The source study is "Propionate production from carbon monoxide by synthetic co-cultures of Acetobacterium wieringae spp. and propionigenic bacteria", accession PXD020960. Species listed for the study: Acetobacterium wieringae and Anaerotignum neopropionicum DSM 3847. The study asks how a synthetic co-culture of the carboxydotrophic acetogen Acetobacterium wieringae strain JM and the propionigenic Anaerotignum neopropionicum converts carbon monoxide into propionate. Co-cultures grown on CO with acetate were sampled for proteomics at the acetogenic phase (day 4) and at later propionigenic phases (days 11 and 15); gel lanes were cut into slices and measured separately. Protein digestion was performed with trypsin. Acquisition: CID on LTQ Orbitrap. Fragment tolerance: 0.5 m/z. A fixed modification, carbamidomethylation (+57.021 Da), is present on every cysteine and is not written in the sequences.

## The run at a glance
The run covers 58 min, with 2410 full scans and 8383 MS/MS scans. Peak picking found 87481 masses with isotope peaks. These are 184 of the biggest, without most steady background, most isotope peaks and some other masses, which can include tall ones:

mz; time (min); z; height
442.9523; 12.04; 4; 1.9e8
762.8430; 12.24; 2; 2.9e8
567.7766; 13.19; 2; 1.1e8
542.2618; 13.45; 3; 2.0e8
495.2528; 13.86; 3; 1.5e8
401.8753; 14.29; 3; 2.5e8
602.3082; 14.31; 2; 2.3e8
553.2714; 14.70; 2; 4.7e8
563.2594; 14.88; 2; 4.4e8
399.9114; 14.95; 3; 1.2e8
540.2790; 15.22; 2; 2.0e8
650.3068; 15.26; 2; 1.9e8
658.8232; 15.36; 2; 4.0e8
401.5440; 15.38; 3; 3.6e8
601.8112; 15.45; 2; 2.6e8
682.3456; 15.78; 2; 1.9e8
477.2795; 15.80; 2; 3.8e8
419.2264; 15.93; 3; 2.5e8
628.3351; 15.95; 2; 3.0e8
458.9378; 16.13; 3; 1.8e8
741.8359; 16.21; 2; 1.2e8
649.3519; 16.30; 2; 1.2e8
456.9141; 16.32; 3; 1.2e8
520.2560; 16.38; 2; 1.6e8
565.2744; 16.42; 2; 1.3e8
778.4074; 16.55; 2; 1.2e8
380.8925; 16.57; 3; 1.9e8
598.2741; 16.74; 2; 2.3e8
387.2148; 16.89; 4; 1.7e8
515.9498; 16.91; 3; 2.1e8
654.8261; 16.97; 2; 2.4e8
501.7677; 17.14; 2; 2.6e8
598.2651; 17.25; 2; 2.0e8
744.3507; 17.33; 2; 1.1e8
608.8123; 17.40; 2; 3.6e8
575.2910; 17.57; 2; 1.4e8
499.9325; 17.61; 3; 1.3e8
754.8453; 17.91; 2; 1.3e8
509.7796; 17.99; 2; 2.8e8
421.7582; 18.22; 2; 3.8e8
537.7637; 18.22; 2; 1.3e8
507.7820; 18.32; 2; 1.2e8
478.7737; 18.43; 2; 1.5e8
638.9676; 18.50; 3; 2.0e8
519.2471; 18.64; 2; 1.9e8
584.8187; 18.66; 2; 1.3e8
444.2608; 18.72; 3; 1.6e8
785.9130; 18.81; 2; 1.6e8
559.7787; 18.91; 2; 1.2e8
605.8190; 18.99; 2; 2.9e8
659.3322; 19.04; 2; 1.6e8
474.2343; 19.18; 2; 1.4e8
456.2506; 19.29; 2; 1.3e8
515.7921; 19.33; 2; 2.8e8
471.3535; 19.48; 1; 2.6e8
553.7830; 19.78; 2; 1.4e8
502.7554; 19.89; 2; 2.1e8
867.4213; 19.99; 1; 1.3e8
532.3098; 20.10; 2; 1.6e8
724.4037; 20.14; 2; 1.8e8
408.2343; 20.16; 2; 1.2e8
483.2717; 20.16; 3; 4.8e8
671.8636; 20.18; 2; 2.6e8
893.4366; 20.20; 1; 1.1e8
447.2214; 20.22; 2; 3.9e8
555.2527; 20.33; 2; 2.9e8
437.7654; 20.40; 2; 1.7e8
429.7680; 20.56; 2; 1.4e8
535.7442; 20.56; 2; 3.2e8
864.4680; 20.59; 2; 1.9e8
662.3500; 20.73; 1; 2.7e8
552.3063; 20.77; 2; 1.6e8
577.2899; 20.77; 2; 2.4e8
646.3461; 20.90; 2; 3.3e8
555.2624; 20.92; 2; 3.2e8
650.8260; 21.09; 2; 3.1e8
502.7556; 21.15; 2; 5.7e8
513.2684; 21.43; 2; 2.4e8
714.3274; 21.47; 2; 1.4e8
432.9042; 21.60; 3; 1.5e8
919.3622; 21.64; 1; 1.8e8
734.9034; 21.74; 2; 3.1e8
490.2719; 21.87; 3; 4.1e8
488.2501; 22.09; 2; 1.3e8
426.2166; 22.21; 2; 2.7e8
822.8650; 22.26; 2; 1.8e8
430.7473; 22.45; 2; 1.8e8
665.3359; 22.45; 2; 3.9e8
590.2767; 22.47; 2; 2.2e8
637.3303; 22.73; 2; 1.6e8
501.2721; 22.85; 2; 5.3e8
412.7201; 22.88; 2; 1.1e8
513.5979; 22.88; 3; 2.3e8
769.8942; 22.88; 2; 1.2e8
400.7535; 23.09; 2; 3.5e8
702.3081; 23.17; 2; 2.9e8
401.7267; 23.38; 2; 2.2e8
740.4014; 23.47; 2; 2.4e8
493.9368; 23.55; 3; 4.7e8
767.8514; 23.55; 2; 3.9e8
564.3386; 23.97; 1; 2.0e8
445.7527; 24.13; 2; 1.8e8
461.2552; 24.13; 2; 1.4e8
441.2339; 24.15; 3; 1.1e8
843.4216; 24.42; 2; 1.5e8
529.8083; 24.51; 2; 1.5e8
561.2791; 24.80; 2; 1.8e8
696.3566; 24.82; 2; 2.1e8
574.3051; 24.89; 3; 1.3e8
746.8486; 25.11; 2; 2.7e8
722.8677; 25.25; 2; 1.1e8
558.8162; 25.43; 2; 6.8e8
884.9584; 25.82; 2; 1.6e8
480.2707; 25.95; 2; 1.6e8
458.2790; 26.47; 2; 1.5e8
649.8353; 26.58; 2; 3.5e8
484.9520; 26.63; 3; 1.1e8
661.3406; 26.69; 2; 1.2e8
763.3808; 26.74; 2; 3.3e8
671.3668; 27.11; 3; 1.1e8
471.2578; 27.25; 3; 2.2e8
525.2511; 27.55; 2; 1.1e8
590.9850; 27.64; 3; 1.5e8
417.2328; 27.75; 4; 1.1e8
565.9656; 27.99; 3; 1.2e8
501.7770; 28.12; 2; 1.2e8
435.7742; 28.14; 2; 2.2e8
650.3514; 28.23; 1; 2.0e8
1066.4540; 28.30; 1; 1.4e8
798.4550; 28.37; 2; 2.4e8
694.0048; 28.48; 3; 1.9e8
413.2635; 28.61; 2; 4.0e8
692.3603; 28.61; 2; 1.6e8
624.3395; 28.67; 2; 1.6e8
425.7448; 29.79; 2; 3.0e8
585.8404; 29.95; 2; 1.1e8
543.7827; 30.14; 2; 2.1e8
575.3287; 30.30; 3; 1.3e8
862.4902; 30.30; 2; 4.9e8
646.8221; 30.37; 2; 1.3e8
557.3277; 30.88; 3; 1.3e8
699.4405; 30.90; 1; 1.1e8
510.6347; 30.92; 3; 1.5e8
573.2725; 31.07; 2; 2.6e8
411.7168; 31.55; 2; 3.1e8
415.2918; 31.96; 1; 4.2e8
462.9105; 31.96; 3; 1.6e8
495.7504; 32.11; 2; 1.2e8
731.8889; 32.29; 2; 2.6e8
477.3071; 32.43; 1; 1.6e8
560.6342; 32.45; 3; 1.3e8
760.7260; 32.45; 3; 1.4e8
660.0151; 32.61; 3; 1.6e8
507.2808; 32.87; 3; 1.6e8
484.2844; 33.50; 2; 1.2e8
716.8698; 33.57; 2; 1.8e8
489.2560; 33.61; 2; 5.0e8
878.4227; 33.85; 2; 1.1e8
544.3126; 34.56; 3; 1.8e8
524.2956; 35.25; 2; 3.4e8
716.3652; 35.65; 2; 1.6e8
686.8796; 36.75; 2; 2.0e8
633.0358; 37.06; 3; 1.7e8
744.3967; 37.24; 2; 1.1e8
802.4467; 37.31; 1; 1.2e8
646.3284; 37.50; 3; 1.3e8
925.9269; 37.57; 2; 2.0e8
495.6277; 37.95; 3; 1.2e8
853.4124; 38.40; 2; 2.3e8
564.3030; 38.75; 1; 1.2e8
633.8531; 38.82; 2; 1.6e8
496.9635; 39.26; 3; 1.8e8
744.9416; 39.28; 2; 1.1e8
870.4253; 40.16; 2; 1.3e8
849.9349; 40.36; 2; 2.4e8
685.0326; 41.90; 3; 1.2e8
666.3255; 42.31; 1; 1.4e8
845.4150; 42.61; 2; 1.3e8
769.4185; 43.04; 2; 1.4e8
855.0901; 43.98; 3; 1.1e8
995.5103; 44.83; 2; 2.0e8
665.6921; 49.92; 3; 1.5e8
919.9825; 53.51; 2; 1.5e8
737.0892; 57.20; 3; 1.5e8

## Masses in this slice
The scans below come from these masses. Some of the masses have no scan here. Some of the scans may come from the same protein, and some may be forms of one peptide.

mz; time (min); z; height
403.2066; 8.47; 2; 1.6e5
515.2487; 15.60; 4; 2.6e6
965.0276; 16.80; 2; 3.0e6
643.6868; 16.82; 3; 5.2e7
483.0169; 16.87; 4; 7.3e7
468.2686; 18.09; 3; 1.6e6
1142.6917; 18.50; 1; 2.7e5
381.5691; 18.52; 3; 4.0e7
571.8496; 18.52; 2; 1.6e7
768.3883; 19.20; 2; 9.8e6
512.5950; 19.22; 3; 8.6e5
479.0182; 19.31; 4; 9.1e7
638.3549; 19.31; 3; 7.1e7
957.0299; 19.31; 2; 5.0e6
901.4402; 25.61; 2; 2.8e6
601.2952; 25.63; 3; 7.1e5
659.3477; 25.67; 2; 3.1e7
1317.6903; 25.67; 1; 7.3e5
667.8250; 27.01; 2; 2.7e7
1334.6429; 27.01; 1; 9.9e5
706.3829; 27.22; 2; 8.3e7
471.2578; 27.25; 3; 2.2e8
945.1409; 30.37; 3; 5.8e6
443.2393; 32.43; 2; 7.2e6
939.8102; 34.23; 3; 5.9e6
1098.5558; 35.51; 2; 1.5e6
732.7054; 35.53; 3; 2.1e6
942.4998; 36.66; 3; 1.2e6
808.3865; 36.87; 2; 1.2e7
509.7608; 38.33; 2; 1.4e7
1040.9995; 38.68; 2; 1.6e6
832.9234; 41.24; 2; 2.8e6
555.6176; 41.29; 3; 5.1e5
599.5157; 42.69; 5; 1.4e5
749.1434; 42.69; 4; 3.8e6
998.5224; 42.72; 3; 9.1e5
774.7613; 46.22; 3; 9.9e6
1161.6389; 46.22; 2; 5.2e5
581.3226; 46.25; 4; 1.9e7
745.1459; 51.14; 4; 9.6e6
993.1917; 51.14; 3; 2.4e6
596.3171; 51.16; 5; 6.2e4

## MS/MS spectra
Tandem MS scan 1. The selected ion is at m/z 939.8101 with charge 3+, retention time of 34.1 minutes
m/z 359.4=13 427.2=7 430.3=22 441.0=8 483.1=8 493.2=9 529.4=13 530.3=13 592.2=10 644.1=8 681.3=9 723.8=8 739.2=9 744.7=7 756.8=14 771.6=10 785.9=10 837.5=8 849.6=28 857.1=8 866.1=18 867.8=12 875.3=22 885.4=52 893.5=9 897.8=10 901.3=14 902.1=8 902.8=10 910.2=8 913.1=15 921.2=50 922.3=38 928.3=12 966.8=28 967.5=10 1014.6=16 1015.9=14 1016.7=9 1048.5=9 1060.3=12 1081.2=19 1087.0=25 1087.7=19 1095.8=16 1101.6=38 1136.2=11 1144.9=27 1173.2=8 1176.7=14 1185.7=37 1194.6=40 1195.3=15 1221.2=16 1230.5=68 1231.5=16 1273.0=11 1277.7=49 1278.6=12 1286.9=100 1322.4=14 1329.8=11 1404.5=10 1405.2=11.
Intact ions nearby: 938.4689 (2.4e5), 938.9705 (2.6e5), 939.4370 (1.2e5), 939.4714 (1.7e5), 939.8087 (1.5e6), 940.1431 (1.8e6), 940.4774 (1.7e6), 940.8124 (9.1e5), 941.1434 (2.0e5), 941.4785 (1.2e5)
Candidate sequences:
1) KIGEGTISVMAGPCSVESEEQVVAIAR - confident
Annotated peaks:
- 359.4: y3
- 430.3: y4
- 529.4: y5
- 681.3: b7-H2O
- 744.7: b15 2+
- 837.5: y15 2+
- 857.1: y16-H2O 2+
- 866.1: y16 2+
- 885.4: y8 or b9
- 901.3: y17 2+
- 902.8: b18 2+
- 966.8: y18 2+ or b19 2+
- 1014.6: y9
- 1016.7: y19 2+ or b10
- 1060.3: y20 2+
- 1087.7: b11
- 1095.8: b21 2+
- 1101.6: y10
- 1136.2: b22-H2O 2+
- 1144.9: b22 2+ or b12
- 1185.7: b23-H2O 2+
- 1194.6: b23 2+
- 1221.2: b24-H2O 2+
- 1230.5: y11 or b24 2+
- 1277.7: b25-H2O 2+
- 1286.9: b25 2+
- 1322.4: b26 2+
- 1329.8: y12

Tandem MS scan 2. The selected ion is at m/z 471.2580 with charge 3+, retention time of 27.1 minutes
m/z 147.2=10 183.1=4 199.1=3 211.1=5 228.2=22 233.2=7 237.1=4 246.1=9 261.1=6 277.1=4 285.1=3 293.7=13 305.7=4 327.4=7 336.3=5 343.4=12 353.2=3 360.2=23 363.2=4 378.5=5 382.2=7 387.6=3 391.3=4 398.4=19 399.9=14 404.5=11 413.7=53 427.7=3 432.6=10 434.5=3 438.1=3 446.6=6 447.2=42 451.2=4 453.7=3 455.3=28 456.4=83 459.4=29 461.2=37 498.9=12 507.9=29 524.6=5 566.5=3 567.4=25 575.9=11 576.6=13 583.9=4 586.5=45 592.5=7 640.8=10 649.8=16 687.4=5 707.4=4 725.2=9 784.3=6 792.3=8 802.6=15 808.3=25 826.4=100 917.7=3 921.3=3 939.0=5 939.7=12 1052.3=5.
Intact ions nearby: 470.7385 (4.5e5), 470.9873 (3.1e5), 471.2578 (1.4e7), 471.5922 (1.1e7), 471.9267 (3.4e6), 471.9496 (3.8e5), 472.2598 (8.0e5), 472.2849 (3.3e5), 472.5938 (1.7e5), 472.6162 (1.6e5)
Candidate sequences:
1) LFHPDDTIINVK - confident
Annotated peaks:
- 147.2: y1
- 228.2: y2-H2O or y4-H2O 2+
- 233.2: a2
- 246.1: y2
- 261.1: b2
- 293.7: y5 2+
- 360.2: y3
- 363.2: b6 2+
- 413.7: b7 2+
- 455.3: y4-H2O
- 456.4: y4-NH3
- 459.4: y8 2+
- 461.2: b8-H2O 2+
- 498.9: y9-H2O 2+
- 507.9: y9 2+
- 567.4: y10-H2O 2+
- 576.6: y10 2+
- 583.9: b10 2+
- 586.5: y5
- 649.8: y11 2+
- 687.4: y6
- 707.4: b6-H2O
- 802.6: y7
- 826.4: b7
- 917.7: y8

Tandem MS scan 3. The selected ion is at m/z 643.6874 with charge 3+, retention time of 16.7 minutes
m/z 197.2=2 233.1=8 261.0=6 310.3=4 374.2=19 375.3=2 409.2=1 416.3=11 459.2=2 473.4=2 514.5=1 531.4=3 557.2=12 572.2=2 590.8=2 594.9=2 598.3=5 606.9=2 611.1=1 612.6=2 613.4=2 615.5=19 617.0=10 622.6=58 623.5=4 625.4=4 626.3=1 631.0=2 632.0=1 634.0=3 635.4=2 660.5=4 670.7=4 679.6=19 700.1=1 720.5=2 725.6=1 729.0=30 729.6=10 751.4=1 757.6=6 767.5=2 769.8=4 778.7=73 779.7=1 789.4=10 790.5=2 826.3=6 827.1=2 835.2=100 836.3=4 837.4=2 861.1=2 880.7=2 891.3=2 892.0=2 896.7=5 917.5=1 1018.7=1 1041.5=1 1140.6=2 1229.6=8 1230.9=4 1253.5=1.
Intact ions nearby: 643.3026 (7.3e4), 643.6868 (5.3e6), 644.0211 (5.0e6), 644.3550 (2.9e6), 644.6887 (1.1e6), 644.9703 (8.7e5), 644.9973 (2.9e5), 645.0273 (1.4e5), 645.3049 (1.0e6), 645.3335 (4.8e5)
Candidate sequences:
1) M(ox)IIVVKPNTKEEDIQR - confident
Annotated peaks:
- 233.1: a2
- 261.0: b2
- 374.2: b3
- 375.3: b3 iso1
- 416.3: y3
- 473.4: b4
- 531.4: y4
- 557.2: y14 3+
- 615.5: y10 2+
- 635.4: b11 2+
- 679.6: y11 2+
- 729.0: y12 2+
- 757.6: b13 2+
- 778.7: y13 2+
- 789.4: y6
- 790.5: y6 iso1
- 835.2: y14 2+
- 1140.6: b10
- 1229.6: y10

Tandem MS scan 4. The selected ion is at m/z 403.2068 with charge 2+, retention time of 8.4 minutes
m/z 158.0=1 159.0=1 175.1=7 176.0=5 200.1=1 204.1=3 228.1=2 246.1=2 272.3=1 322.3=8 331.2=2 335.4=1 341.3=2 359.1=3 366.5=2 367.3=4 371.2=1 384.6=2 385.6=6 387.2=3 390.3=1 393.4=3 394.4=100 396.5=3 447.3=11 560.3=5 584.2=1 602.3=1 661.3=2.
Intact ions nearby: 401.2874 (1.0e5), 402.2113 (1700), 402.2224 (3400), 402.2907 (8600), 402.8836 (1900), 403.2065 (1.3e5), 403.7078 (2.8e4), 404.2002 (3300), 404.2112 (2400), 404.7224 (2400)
Candidate sequences:
1) SGTLGADGK - confident
Annotated peaks:
- 204.1: y2
- 359.1: b4
- 394.4: precursor-H2O 2+
- 447.3: y5
- 560.3: y6
- 602.3: b7

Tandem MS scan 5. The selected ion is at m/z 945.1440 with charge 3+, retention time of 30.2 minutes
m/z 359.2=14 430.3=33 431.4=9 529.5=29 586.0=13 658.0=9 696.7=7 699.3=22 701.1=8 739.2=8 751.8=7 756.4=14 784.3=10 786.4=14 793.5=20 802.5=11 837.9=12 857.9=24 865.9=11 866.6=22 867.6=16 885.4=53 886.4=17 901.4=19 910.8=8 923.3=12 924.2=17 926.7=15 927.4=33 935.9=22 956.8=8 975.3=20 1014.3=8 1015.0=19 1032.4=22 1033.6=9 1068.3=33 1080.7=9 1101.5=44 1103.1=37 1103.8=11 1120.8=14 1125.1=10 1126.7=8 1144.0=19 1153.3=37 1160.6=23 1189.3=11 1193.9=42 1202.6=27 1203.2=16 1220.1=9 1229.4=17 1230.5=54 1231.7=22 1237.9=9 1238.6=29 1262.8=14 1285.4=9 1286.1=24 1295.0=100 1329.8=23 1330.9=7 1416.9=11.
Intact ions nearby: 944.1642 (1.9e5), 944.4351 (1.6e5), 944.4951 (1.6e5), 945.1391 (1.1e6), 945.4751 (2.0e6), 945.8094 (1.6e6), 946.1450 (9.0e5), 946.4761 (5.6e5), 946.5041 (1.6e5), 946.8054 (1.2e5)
Against scan 1, this peptide measures about 16.00 Da heavier. The peaks in common include scan 1's y3, y4, y5, y10, y12 and y16 2+. Moved by the same mass, divided by the ion's charge: scan 1's b18 2+ to 910.8, b23 2+ to 1202.6, b25 2+ to 1295.0, y20 2+ to 1068.3.
Candidate sequences:
1) KIGEGTISVM(ox)AGPCSVESEEQVVAIAR - confident
Annotated peaks:
- 359.2: y3
- 430.3: y4
- 431.4: y4 iso1
- 529.5: y5
- 699.3: b7
- 756.4: y7
- 786.4: b8
- 793.5: b16-H2O 2+
- 802.5: b16 2+
- 865.9: y16 2+
- 885.4: y8 or b9
- 901.4: y17 2+ or b18-H2O 2+
- 910.8: b18 2+
- 975.3: y18 2+ or b19 2+
- 1032.4: b10
- 1068.3: y20 2+
- 1101.5: y10
- 1144.0: b22-H2O 2+
- 1153.3: b22 2+
- 1160.6: b12
- 1202.6: b23 2+
- 1230.5: y11
- 1231.7: y11 iso1
- 1295.0: b25 2+
- 1329.8: y12
- 1330.9: y12 iso1

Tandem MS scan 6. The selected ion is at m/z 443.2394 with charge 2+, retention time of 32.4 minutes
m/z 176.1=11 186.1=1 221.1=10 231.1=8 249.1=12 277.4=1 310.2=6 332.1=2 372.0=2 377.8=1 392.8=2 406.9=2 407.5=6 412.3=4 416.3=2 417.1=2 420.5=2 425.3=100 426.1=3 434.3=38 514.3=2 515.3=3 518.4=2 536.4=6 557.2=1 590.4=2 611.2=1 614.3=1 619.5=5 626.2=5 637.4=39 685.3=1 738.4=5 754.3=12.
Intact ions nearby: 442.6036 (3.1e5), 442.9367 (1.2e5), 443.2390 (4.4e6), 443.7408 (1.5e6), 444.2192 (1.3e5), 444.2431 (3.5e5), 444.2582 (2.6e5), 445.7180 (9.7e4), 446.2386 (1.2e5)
Candidate sequences:
1) FTTEFKL - confident
Annotated peaks:
- 221.1: a2
- 231.1: b2-H2O
- 249.1: b2
- 310.2: y5-H2O 2+
- 434.3: precursor-H2O 2+
- 518.4: y4-H2O
- 536.4: y4
- 626.2: b5
- 637.4: y5
- 738.4: y6
- 754.3: b6

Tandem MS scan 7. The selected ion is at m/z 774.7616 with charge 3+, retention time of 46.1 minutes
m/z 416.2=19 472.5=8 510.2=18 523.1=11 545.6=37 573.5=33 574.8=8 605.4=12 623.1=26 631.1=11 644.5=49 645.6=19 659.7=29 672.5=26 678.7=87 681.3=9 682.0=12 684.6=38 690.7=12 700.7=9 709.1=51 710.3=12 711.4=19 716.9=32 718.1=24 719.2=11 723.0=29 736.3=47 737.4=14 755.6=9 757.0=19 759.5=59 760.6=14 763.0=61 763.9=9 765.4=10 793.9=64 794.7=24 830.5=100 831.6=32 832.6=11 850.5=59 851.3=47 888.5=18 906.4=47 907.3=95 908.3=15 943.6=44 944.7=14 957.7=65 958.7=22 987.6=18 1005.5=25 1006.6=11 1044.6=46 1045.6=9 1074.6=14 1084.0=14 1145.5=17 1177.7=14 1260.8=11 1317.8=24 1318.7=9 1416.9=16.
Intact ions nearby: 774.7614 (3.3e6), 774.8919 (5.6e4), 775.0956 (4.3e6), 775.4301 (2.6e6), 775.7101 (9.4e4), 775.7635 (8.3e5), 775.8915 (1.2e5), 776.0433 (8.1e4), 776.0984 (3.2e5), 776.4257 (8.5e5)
Candidate sequences:
1) GVDHTILGIVGDTTLADVEKIR - confident
Annotated peaks:
- 416.2: y3
- 472.5: y8 2+
- 510.2: b5
- 523.1: y9 2+ or b11-H2O 2+
- 545.6: y4
- 573.5: y10 2+
- 605.4: b6-H2O or y17 3+
- 631.1: y11 2+ or b13-H2O 2+
- 644.5: y5
- 645.6: y5 iso1
- 659.7: y12 2+
- 684.6: y19 3+
- 690.7: b14 2+
- 709.1: y13 2+
- 716.9: b21 3+
- 723.0: y20 3+
- 736.3: b7
- 737.4: b7 iso1
- 759.5: y6
- 760.6: y6 iso1
- 765.4: y14 2+ or a8
- 793.9: y15 2+
- 830.5: y7
- 831.6: y7 iso1
- 850.5: y16 2+
- 888.5: b9-H2O
- 906.4: b9
- 907.3: y17 2+
- 943.6: y8
- 944.7: y8 iso1
- 957.7: y18 2+
- 987.6: b10-H2O
- 1005.5: b10
- 1006.6: b10 iso1
- 1044.6: y9
- 1045.6: y9 iso1
- 1074.6: b21 2+ or y20-H2O 2+
- 1084.0: y20 2+
- 1145.5: y10
- 1177.7: b12
- 1260.8: y11
- 1317.8: y12
- 1318.7: y12 iso1
- 1416.9: y13

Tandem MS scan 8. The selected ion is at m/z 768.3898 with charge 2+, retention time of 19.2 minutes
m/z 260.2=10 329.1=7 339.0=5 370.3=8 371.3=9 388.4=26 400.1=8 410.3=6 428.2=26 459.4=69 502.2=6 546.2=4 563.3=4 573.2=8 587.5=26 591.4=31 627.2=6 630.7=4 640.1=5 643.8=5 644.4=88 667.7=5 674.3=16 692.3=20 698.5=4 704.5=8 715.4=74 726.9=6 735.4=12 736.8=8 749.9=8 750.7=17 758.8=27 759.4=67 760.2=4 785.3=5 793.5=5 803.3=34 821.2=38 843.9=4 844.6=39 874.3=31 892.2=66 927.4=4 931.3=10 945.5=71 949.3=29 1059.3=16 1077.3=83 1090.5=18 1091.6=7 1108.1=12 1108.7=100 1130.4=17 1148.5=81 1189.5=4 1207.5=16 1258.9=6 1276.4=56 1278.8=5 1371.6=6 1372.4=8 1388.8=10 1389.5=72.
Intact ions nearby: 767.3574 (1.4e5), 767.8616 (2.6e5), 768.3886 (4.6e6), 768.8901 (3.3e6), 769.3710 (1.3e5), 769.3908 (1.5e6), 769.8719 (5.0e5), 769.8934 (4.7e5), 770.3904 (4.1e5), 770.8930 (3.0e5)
Candidate sequences:
1) GAEAVYTEAGQAQIK - confident
Annotated peaks:
- 260.2: y2
- 329.1: b4
- 370.3: y3-H2O
- 371.3: y3-NH3
- 388.4: y3
- 400.1: a5
- 410.3: b5-H2O
- 428.2: b5
- 459.4: y4
- 563.3: a6
- 573.2: b6-H2O
- 587.5: y5
- 591.4: b6
- 640.1: y12 2+
- 644.4: y6
- 674.3: b7-H2O
- 692.3: b7
- 698.5: y7-NH3
- 704.5: y13 2+
- 715.4: y7
- 759.4: precursor-H2O 2+
- 793.5: a8
- 803.3: b8-H2O
- 821.2: b8
- 844.6: y8
- 874.3: b9-H2O
- 892.2: b9
- 927.4: y9-H2O
- 931.3: b10-H2O
- 945.5: y9
- 949.3: b10
- 1059.3: b11-H2O
- 1077.3: b11
- 1090.5: y10-H2O
- 1108.7: y10
- 1130.4: b12-H2O
- 1148.5: b12
- 1189.5: y11-H2O
- 1207.5: y11
- 1276.4: b13
- 1278.8: y12
- 1371.6: b14-H2O
- 1389.5: b14

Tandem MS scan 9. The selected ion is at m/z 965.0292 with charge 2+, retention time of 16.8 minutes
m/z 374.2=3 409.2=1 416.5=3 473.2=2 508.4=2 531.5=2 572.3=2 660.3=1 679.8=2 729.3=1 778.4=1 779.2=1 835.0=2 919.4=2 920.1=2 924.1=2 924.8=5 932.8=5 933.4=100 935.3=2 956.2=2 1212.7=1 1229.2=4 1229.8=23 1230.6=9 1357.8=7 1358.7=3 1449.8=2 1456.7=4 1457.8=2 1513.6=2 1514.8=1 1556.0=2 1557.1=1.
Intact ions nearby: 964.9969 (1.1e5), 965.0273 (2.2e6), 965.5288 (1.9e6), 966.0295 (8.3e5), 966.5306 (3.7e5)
Same neutral mass as scan 3, in a different charge state and at about the same time. Shared peaks include scan 3's b3, y3, y10 and y14 2+.
Candidate sequences:
1) M(ox)IIVVKPNTKEEDIQR - confident
Annotated peaks:
- 374.2: b3
- 416.5: y3
- 660.3: y5
- 835.0: y14 2+
- 1229.8: y10
- 1230.6: y10 iso1
- 1357.8: y11
- 1358.7: y11 iso1
- 1456.7: y12
- 1457.8: y12 iso1
- 1513.6: b13
- 1514.8: b13 iso1

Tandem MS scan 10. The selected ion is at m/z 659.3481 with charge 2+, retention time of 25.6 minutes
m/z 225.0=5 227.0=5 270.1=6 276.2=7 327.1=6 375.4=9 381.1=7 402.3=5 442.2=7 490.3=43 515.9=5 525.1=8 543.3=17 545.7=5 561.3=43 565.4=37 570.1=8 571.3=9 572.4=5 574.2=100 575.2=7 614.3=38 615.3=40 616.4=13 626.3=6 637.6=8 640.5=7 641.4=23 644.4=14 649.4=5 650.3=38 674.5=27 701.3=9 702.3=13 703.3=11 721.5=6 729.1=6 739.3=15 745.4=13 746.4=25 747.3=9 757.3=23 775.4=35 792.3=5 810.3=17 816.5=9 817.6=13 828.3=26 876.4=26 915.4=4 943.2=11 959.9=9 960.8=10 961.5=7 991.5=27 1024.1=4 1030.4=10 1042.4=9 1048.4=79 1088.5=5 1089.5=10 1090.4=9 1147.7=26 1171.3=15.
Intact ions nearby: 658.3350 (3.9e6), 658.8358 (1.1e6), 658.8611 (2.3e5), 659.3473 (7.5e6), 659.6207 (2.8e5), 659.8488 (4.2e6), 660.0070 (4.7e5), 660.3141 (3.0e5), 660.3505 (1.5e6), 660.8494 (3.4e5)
Candidate sequences:
1) GIVGDTTLADVEK - confident
Annotated peaks:
- 270.1: b3
- 276.2: y2
- 327.1: b4
- 375.4: y3
- 442.2: b5
- 490.3: y4
- 515.9: y10-H2O 2+
- 543.3: b6
- 561.3: y5
- 565.4: y11-H2O 2+
- 574.2: y11 2+
- 626.3: b7-H2O
- 644.4: b7
- 650.3: precursor-H2O 2+
- 674.5: y6
- 739.3: b8-H2O
- 757.3: b8
- 775.4: y7
- 810.3: b9-H2O
- 828.3: b9
- 876.4: y8
- 915.4: a10
- 991.5: y9
- 1042.4: b11
- 1048.4: y10
- 1147.7: y11

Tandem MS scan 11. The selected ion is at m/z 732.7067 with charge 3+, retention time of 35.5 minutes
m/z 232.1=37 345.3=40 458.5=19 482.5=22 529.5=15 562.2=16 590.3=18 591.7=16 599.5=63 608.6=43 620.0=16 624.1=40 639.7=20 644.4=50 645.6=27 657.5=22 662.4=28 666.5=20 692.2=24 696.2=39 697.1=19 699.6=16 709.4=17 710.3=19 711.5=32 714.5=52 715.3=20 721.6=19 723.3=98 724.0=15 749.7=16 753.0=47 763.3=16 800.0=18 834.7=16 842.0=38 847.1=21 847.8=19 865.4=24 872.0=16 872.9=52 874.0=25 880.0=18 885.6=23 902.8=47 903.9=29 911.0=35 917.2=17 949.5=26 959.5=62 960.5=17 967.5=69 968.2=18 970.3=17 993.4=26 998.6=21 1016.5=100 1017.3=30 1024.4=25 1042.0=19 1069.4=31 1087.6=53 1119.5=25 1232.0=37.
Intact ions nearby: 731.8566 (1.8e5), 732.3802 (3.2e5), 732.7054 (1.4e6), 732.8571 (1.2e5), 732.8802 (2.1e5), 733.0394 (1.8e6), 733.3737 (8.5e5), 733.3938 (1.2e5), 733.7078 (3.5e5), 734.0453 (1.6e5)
Candidate sequences:
1) IAITDPVYPVYVDSNVM(ox)AGR - probable
Annotated peaks:
- 232.1: y2
- 657.5: b12-H2O 2+
- 662.4: y12 2+
- 666.5: b12 2+
- 710.3: b7
- 724.0: b13 2+
- 842.0: y15 2+
- 865.4: y8
- 970.3: b9
- 1042.0: y19 2+
- 1069.4: b10

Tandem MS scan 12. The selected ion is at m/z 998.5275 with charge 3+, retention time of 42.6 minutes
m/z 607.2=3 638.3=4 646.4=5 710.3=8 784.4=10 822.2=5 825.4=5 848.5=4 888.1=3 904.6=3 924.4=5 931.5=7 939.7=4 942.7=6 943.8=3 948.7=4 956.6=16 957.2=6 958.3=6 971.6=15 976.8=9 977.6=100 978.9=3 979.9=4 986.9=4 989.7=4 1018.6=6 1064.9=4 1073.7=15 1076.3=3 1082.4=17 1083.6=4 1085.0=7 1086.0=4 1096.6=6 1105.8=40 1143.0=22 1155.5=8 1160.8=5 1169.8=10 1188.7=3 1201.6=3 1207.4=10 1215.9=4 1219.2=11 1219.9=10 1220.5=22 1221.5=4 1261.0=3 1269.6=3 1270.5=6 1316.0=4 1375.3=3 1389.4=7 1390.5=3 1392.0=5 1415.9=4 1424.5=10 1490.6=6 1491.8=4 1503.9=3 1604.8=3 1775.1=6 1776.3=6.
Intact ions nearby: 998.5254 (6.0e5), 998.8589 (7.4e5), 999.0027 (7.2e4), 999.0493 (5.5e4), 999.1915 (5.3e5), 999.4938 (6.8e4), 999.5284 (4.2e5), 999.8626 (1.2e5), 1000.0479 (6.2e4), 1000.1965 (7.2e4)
Candidate sequences:
1) LGIGDVTKPLPEAVITGLHSAVDEM(ox)ASEK - confident
Annotated peaks:
- 646.4: b13 2+
- 710.3: y6
- 784.4: b8
- 825.4: y7
- 924.4: y8
- 956.6: b19 2+
- 977.6: b10-NH3
- 1073.7: b11-H2O
- 1082.4: y10
- 1083.6: y10 iso1
- 1085.0: b22 2+
- 1105.8: y21 2+
- 1143.0: b23 2+
- 1169.8: y22 2+
- 1207.4: b24 2+
- 1219.2: y11
- 1220.5: b12
- 1221.5: b12 iso1
- 1269.6: y24 2+
- 1424.5: b28 2+
- 1490.6: y14
- 1491.8: y14 iso1
- 1503.9: b15
- 1604.8: b16
- 1775.1: b18
- 1776.3: b18 iso1

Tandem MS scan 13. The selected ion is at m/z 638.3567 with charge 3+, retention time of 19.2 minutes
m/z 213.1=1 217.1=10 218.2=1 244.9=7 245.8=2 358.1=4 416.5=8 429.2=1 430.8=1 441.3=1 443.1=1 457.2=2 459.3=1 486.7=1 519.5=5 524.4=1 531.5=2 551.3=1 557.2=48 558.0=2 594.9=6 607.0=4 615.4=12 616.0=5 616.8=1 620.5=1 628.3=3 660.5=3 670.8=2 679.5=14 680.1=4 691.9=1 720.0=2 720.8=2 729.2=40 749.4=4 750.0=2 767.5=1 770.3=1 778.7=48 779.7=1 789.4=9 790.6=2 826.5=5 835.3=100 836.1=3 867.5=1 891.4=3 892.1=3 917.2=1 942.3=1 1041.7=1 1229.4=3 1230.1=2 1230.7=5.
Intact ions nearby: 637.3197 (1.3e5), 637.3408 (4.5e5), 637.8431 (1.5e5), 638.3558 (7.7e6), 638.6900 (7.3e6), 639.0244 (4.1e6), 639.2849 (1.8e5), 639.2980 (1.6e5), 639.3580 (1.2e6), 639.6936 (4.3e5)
Against scan 3, the neutral mass is about 15.99 Da lighter. Recurring here: scan 3's y6, y10, y10 2+, y11 2+, y12 2+, y13 2+, y14 2+ and y14 3+. Moved by the same mass, divided by the ion's charge: that scan's b2 to 244.9, b3 to 358.1, b13 2+ to 749.4.
Candidate sequences:
1) MIIVVKPNTKEEDIQR - confident
Annotated peaks:
- 217.1: a2
- 244.9: b2
- 358.1: b3
- 519.5: y13 3+
- 557.2: y14 3+
- 558.0: y9-H2O 2+
- 594.9: y15 3+
- 615.4: y10 2+
- 660.5: y5
- 679.5: y11 2+
- 729.2: y12 2+
- 749.4: b13 2+
- 778.7: y13 2+
- 789.4: y6
- 790.6: y6 iso1
- 835.3: y14 2+
- 891.4: y15 2+
- 1229.4: y10

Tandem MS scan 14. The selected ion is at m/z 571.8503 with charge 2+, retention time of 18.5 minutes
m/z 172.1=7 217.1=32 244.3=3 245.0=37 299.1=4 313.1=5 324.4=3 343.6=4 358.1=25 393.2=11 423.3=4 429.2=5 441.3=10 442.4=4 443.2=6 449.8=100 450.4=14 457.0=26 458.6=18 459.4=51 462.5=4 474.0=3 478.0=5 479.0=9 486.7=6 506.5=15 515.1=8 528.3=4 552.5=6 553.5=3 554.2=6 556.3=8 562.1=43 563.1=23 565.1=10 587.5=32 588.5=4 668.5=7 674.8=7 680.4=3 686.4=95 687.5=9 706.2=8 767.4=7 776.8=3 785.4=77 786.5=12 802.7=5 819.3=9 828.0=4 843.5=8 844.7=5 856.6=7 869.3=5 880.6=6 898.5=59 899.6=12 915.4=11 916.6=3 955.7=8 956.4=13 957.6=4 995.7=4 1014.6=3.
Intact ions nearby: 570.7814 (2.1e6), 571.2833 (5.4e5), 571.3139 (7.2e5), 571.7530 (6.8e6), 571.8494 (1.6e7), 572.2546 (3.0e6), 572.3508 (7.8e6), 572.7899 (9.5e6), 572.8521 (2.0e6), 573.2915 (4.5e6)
Relative to scan 13, the neutral mass is about 770.36 Da lighter. Shared peaks include that scan's b2 and b3. Moved by the same mass, divided by the ion's charge: scan 13's y10 to 459.4 (y4 here), y12 2+ to 343.6 (y6 2+ here), y13 2+ to 393.2 (y7 2+ here), y14 2+ to 449.8 (y8 2+ here), y15 2+ to 506.5 (y9 2+ here).
Candidate sequences:
1) MIIVVKPNTK - confident
Annotated peaks:
- 217.1: a2
- 245.0: b2
- 343.6: y6 2+
- 358.1: b3
- 393.2: y7 2+
- 429.2: a4
- 449.8: y8 2+
- 457.0: b4
- 459.4: y4
- 506.5: y9 2+
- 528.3: a5
- 556.3: b5
- 587.5: y5
- 588.5: y5 iso1
- 668.5: y6-H2O
- 686.4: y6
- 687.5: y6 iso1
- 767.4: y7-H2O
- 785.4: y7
- 786.5: y7 iso1
- 880.6: y8-H2O
- 898.5: y8
- 899.6: y8 iso1

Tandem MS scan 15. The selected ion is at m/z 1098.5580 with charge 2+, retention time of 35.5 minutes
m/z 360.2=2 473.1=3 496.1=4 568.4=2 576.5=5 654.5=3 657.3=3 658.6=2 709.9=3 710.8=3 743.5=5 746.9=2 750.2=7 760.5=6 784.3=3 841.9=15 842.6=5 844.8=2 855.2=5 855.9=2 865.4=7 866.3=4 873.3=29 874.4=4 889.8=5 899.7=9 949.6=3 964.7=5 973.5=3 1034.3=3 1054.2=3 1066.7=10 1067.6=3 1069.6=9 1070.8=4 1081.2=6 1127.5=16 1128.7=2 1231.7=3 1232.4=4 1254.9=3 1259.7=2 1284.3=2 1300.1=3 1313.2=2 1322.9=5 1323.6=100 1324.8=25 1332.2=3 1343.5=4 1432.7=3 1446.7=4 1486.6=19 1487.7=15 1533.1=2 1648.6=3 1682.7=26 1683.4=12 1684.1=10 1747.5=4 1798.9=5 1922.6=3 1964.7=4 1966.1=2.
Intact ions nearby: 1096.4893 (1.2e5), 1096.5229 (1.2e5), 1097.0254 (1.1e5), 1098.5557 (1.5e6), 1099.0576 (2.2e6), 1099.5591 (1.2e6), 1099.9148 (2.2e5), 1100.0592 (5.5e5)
Same neutral mass as scan 11, in a different charge state and at about the same time. Recurring here: scan 11's b10, y8 and y15 2+.
Candidate sequences:
1) IAITDPVYPVYVDSNVM(ox)AGR - confident
Annotated peaks:
- 496.1: b5-H2O
- 750.2: y7
- 841.9: y15 2+
- 865.4: y8
- 866.3: y8 iso1
- 873.3: b8
- 874.4: b8 iso1
- 899.7: y16 2+
- 964.7: y9
- 1069.6: b10
- 1127.5: y10
- 1128.7: y10 iso1
- 1323.6: y12
- 1324.8: y12 iso1
- 1446.7: b13
- 1486.6: y13
- 1487.7: y13 iso1
- 1682.7: y15

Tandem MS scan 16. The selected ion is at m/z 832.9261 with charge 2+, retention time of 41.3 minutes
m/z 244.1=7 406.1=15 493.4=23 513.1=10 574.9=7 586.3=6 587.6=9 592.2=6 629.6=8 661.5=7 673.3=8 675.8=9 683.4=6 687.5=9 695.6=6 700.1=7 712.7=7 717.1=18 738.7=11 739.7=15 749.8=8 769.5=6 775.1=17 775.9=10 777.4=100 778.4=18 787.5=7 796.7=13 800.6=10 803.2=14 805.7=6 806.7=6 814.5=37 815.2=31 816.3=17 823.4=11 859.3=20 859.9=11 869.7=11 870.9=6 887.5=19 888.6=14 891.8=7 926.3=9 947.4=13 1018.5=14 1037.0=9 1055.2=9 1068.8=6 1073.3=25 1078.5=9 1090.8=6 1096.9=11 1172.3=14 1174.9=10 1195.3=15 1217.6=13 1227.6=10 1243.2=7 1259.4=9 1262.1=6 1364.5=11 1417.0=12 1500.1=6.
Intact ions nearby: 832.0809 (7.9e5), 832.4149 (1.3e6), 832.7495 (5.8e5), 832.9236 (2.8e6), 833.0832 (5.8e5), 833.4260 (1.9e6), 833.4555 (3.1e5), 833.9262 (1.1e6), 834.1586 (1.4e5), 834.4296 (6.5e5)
Candidate sequences:
1) GVELAVDEIFVSDGSK - probable
Annotated peaks:
- 406.1: y4
- 592.2: y6
- 926.3: b9
- 1073.3: b10
- 1172.3: b11
- 1195.3: y11
- 1259.4: b12

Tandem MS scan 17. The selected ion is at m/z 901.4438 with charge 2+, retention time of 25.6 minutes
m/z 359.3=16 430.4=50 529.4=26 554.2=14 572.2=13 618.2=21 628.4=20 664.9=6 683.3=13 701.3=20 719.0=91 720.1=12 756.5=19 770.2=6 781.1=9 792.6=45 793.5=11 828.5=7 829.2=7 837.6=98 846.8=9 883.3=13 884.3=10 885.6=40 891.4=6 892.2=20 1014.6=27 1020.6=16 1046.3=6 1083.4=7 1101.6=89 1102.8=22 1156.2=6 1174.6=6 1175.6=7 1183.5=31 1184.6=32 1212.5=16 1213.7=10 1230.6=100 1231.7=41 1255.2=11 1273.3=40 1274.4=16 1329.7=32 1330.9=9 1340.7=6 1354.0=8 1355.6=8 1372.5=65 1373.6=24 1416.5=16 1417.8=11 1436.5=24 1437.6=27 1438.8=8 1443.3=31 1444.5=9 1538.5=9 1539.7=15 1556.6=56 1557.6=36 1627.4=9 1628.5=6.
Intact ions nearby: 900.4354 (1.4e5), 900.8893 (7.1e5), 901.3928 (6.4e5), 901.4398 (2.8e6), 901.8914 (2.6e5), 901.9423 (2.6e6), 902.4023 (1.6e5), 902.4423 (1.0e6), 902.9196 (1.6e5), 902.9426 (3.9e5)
Against scan 1, the neutral mass is about 1015.54 Da lighter. The peaks in common include that scan's y3, y4, y5, y9, y10, y12 and y15 2+.
Candidate sequences:
1) AGPCSVESEEQVVAIAR - confident
Annotated peaks:
- 359.3: y3
- 430.4: y4
- 529.4: y5
- 554.2: b6-H2O
- 572.2: b6
- 628.4: y6
- 683.3: b7-H2O
- 701.3: b7
- 756.5: y7
- 770.2: b8-H2O
- 828.5: y15-H2O 2+
- 837.6: y15 2+
- 885.6: y8
- 892.2: precursor-H2O 2+
- 1014.6: y9
- 1046.3: b10
- 1101.6: y10
- 1174.6: b11
- 1230.6: y11
- 1231.7: y11 iso1
- 1273.3: b12
- 1274.4: b12 iso1
- 1329.7: y12
- 1330.9: y12 iso1
- 1355.6: b13-NH3
- 1372.5: b13
- 1373.6: b13 iso1
- 1539.7: b15-NH3
- 1556.6: b15
- 1557.6: b15 iso1

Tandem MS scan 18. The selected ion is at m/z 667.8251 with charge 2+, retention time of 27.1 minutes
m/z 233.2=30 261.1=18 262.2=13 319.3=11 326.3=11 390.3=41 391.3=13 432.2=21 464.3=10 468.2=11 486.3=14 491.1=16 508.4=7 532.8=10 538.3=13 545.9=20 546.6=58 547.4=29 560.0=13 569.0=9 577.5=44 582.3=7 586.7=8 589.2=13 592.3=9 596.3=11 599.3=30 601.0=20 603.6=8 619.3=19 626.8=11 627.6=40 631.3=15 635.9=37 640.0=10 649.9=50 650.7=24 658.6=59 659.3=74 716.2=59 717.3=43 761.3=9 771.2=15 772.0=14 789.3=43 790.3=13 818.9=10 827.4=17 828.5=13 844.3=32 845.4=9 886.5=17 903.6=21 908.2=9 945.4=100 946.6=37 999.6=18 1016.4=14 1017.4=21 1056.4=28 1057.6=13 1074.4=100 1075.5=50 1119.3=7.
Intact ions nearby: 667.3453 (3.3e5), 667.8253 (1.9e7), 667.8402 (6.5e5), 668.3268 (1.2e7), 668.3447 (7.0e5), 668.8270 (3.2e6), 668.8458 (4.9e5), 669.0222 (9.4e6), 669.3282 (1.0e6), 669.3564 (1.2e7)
Candidate sequences:
1) M(ox)IETQGLNIHY - confident
Annotated peaks:
- 233.2: a2
- 261.1: b2
- 319.3: y2
- 390.3: b3
- 391.3: b3 iso1
- 432.2: y3
- 491.1: b4
- 577.5: b10 2+
- 619.3: b5
- 658.6: precursor-H2O 2+
- 659.3: y5
- 716.2: y6
- 771.2: b7-H2O
- 789.3: b7
- 790.3: b7 iso1
- 827.4: y7-NH3
- 844.3: y7
- 845.4: y7 iso1
- 945.4: y8
- 946.6: y8 iso1
- 1016.4: b9
- 1056.4: y9-H2O
- 1057.6: y9-H2O iso1
- 1074.4: y9
- 1075.5: y9 iso1

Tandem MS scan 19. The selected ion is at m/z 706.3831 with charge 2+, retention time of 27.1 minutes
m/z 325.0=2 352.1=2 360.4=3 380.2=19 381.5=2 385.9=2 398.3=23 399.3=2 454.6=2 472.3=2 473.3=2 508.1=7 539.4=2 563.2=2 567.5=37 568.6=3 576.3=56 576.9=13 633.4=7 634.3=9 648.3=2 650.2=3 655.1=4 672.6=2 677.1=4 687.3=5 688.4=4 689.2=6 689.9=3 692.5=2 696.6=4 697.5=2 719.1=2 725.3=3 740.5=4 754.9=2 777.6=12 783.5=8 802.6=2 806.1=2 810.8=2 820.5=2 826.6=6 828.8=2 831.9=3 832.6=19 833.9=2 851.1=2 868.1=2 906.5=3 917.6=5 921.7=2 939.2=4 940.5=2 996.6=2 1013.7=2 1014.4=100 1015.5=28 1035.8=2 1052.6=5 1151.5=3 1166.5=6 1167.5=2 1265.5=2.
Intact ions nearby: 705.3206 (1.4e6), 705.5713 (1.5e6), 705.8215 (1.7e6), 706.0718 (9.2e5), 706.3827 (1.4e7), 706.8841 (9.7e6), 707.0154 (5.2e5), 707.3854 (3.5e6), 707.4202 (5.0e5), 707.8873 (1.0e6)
The same neutral mass as scan 2, at another charge and at about the same time. Shared peaks include scan 2's y3, y6, y7, y8 and y10 2+.
Candidate sequences:
1) LFHPDDTIINVK - confident
Annotated peaks:
- 360.4: y3
- 380.2: b3-H2O
- 398.3: b3
- 399.3: b3 iso1
- 473.3: y4
- 567.5: y10-H2O 2+
- 576.3: y10 2+
- 687.3: y6
- 725.3: b6
- 802.6: y7
- 917.6: y8
- 939.2: b8
- 996.6: y9-H2O
- 1014.4: y9
- 1015.5: y9 iso1
- 1052.6: b9
- 1151.5: y10
- 1166.5: b10
- 1167.5: b10 iso1

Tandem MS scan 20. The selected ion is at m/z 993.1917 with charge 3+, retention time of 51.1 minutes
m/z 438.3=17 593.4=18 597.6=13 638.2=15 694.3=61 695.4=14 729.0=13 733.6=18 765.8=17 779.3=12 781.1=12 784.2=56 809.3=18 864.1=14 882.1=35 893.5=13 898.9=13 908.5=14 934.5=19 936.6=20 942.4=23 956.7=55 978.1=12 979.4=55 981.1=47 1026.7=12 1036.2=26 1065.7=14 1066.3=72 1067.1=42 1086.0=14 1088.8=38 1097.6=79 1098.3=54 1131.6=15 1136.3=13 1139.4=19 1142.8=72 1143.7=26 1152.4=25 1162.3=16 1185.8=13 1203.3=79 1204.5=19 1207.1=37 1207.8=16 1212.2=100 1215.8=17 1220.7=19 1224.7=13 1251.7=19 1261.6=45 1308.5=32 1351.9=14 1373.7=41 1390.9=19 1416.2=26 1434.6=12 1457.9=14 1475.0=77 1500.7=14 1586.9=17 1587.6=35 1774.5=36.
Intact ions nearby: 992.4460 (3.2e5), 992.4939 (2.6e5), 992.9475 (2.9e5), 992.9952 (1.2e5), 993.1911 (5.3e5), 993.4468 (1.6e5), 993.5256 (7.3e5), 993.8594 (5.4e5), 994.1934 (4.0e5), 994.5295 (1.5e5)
Relative to scan 12, the neutral mass is about 16.01 Da lighter. Shared peaks include scan 12's b8, b12, b19 2+, b23 2+ and b24 2+. Shifted by that mass, divided by the ion's charge: that scan's b28 2+ to 1416.2, y6 to 694.3, y7 to 809.3, y10 to 1066.3, y11 to 1203.3.
Candidate sequences:
1) LGIGDVTKPLPEAVITGLHSAVDEMASEK - confident
Annotated peaks:
- 638.2: b7-H2O or b19 3+
- 694.3: y6
- 695.4: y6 iso1
- 784.2: b8
- 809.3: y7
- 898.9: y26 3+
- 936.6: y27 3+
- 956.7: b19 2+
- 979.4: y9
- 1026.7: b21-H2O 2+
- 1066.3: y10
- 1067.1: y10 iso1
- 1097.6: y21 2+
- 1142.8: b23 2+
- 1203.3: y11
- 1204.5: y11 iso1
- 1207.1: b24 2+
- 1212.2: y23 2+
- 1220.7: b12
- 1261.6: y24 2+
- 1308.5: b26 2+
- 1351.9: b27 2+
- 1373.7: y13
- 1416.2: b28 2+
- 1587.6: y15

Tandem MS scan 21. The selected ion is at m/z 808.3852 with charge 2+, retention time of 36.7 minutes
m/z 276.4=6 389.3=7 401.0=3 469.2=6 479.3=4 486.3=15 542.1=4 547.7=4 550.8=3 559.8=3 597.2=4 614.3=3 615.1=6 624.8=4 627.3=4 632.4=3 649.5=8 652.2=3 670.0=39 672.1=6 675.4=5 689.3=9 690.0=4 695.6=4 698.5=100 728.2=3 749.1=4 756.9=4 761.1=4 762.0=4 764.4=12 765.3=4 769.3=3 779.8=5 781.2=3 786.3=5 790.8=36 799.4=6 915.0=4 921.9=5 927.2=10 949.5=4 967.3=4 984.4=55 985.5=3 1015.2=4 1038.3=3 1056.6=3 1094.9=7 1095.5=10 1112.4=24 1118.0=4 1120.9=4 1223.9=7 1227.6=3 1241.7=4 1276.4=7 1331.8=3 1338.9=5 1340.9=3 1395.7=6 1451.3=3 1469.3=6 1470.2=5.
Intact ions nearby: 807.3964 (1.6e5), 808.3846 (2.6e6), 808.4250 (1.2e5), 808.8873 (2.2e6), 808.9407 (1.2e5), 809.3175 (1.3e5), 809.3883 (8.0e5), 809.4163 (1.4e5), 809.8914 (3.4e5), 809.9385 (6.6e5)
Candidate sequences:
1) GYGPEQGYDFLLEK - confident
Annotated peaks:
- 389.3: y3
- 486.3: b5-H2O
- 614.3: b6-H2O
- 649.5: y5
- 670.0: y11 2+
- 689.3: b7
- 698.5: y12 2+
- 764.4: y6
- 765.3: y6 iso1
- 927.2: y7
- 949.5: b9-H2O
- 967.3: b9
- 984.4: y8
- 985.5: y8 iso1
- 1095.5: y9-NH3
- 1112.4: y9
- 1227.6: b11
- 1241.7: y10
- 1338.9: y11
- 1395.7: y12

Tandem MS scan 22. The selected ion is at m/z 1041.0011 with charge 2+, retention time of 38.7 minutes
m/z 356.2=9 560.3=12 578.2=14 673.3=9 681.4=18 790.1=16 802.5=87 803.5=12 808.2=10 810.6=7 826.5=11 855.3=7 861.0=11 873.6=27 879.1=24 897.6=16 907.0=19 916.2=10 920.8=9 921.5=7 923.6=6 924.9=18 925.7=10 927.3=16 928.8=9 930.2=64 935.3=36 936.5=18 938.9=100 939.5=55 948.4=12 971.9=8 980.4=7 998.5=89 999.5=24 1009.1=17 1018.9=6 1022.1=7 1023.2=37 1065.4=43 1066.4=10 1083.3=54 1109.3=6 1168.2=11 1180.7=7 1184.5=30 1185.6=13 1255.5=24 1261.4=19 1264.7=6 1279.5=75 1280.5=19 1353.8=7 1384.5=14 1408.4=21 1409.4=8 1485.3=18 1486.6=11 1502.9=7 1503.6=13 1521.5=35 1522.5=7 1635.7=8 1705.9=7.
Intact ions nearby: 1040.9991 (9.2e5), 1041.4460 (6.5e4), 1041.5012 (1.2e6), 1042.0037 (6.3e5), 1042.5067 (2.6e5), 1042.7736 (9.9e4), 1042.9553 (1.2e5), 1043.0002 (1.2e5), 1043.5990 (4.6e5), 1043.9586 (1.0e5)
Candidate sequences:
1) EVM(ox)GYTEAGEPVEINKLW - confident
Annotated peaks:
- 560.3: y4
- 578.2: b5-H2O
- 673.3: y5
- 802.5: y6
- 803.5: y6 iso1
- 808.2: b7-H2O
- 879.1: b8-H2O
- 938.9: b17 2+
- 980.4: y8-H2O
- 998.5: y8
- 999.5: y8 iso1
- 1065.4: b10-H2O
- 1066.4: b10-H2O iso1
- 1083.3: b10
- 1109.3: y9-H2O
- 1184.5: y10
- 1185.6: y10 iso1
- 1255.5: y11
- 1261.4: b12-H2O
- 1279.5: b12
- 1280.5: b12 iso1
- 1384.5: y12
- 1408.4: b13
- 1409.4: b13 iso1
- 1503.6: b14-H2O
- 1521.5: b14
- 1522.5: b14 iso1
- 1635.7: b15
- 1705.9: y15

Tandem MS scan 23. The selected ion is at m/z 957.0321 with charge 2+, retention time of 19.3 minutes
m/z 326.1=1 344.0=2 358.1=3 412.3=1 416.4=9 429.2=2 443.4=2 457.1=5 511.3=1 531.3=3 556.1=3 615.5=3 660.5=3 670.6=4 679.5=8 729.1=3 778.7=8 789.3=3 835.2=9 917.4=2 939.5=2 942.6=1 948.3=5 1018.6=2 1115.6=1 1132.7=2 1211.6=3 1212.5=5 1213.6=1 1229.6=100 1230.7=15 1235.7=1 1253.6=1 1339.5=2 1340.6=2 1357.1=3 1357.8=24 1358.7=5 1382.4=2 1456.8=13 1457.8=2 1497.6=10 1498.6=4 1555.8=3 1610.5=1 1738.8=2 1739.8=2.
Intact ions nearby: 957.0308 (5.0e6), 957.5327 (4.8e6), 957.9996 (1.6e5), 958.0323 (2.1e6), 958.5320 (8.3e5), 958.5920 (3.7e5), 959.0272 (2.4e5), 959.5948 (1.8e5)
Same neutral mass as scan 13, at another charge and at about the same time. Recurring here: scan 13's y5, y6, y10, y10 2+, y11 2+, y12 2+, y13 2+ and y14 2+.
Candidate sequences:
1) MIIVVKPNTKEEDIQR - confident
Annotated peaks:
- 358.1: b3
- 416.4: y3
- 429.2: a4
- 457.1: b4
- 531.3: y4
- 556.1: b5
- 615.5: y10 2+
- 660.5: y5
- 679.5: y11 2+
- 729.1: y12 2+
- 778.7: y13 2+
- 789.3: y6
- 835.2: y14 2+
- 917.4: y7
- 948.3: precursor-H2O 2+
- 1211.6: y10-H2O
- 1212.5: y10-NH3
- 1213.6: y10-NH3 iso1
- 1229.6: y10
- 1230.7: y10 iso1
- 1235.7: b11-H2O
- 1253.6: b11
- 1357.8: y11
- 1358.7: y11 iso1
- 1456.8: y12
- 1457.8: y12 iso1
- 1497.6: b13
- 1498.6: b13 iso1
- 1555.8: y13
- 1738.8: b15
- 1739.8: b15 iso1

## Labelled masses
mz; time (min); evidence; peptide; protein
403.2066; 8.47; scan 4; SGTLGADGK; dapL
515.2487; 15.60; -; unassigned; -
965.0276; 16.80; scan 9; M(ox)IIVVKPNTKEEDIQR; aroF
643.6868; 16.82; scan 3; M(ox)IIVVKPNTKEEDIQR; aroF
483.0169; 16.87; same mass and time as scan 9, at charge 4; M(ox)IIVVKPNTKEEDIQR; aroF
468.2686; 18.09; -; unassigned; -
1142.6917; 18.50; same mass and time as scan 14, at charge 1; MIIVVKPNTK; aroF
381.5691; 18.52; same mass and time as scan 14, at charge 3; MIIVVKPNTK; aroF
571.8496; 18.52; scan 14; MIIVVKPNTK; aroF
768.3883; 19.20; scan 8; GAEAVYTEAGQAQIK; dapL
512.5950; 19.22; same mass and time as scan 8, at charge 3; GAEAVYTEAGQAQIK; dapL
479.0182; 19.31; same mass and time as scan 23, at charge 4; MIIVVKPNTKEEDIQR; aroF
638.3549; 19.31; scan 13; MIIVVKPNTKEEDIQR; aroF
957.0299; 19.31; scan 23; MIIVVKPNTKEEDIQR; aroF
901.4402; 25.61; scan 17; AGPCSVESEEQVVAIAR; aroF
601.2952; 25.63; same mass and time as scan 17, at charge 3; AGPCSVESEEQVVAIAR; aroF
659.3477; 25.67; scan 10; GIVGDTTLADVEK; aroF
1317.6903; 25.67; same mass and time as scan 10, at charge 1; GIVGDTTLADVEK; aroF
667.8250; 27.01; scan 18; M(ox)IETQGLNIHY; aroF
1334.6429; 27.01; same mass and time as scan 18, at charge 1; M(ox)IETQGLNIHY; aroF
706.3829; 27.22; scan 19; LFHPDDTIINVK; aroF
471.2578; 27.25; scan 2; LFHPDDTIINVK; aroF
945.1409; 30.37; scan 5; KIGEGTISVM(ox)AGPCSVESEEQVVAIAR; aroF
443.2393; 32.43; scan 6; FTTEFKL; dapL
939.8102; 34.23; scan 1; KIGEGTISVMAGPCSVESEEQVVAIAR; aroF
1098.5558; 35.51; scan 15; IAITDPVYPVYVDSNVM(ox)AGR; dapL
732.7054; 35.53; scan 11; IAITDPVYPVYVDSNVM(ox)AGR; dapL
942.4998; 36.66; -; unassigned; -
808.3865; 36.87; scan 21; GYGPEQGYDFLLEK; dapL
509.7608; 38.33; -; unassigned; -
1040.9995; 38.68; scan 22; EVM(ox)GYTEAGEPVEINKLW; dapL
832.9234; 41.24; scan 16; GVELAVDEIFVSDGSK; dapL
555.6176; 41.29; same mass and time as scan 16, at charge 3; GVELAVDEIFVSDGSK; dapL
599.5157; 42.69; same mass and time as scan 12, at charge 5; LGIGDVTKPLPEAVITGLHSAVDEM(ox)ASEK; dapL
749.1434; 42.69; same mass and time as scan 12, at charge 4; LGIGDVTKPLPEAVITGLHSAVDEM(ox)ASEK; dapL
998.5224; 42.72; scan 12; LGIGDVTKPLPEAVITGLHSAVDEM(ox)ASEK; dapL
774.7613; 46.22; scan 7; GVDHTILGIVGDTTLADVEKIR; aroF
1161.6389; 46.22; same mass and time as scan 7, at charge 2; GVDHTILGIVGDTTLADVEKIR; aroF
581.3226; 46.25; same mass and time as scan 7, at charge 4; GVDHTILGIVGDTTLADVEKIR; aroF
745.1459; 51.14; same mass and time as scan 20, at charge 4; LGIGDVTKPLPEAVITGLHSAVDEMASEK; dapL
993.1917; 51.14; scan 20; LGIGDVTKPLPEAVITGLHSAVDEMASEK; dapL
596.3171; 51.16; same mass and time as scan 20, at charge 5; LGIGDVTKPLPEAVITGLHSAVDEMASEK; dapL

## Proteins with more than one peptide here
- Scans 1, 2, 3, 5, 7, 9, 10, 13, 14, 17, 18, 19 and 23: 8 peptides of 3-deoxy-7-phosphoheptulonate synthase (aroF, A0A1F2PIE3). These scans cover residues 1-16, 20-30, 33-54, 75-86 and 89-115 of its 336 residues.
- Scans 4, 6, 8, 11, 12, 15, 16, 20, 21 and 22: 8 peptides of LL-diaminopimelate aminotransferase (dapL, A0A1F2PM16). These scans cover residues 39-67, 71-84, 94-109, 125-153, 266-283, 301-315 and 405-411 of its 411 residues.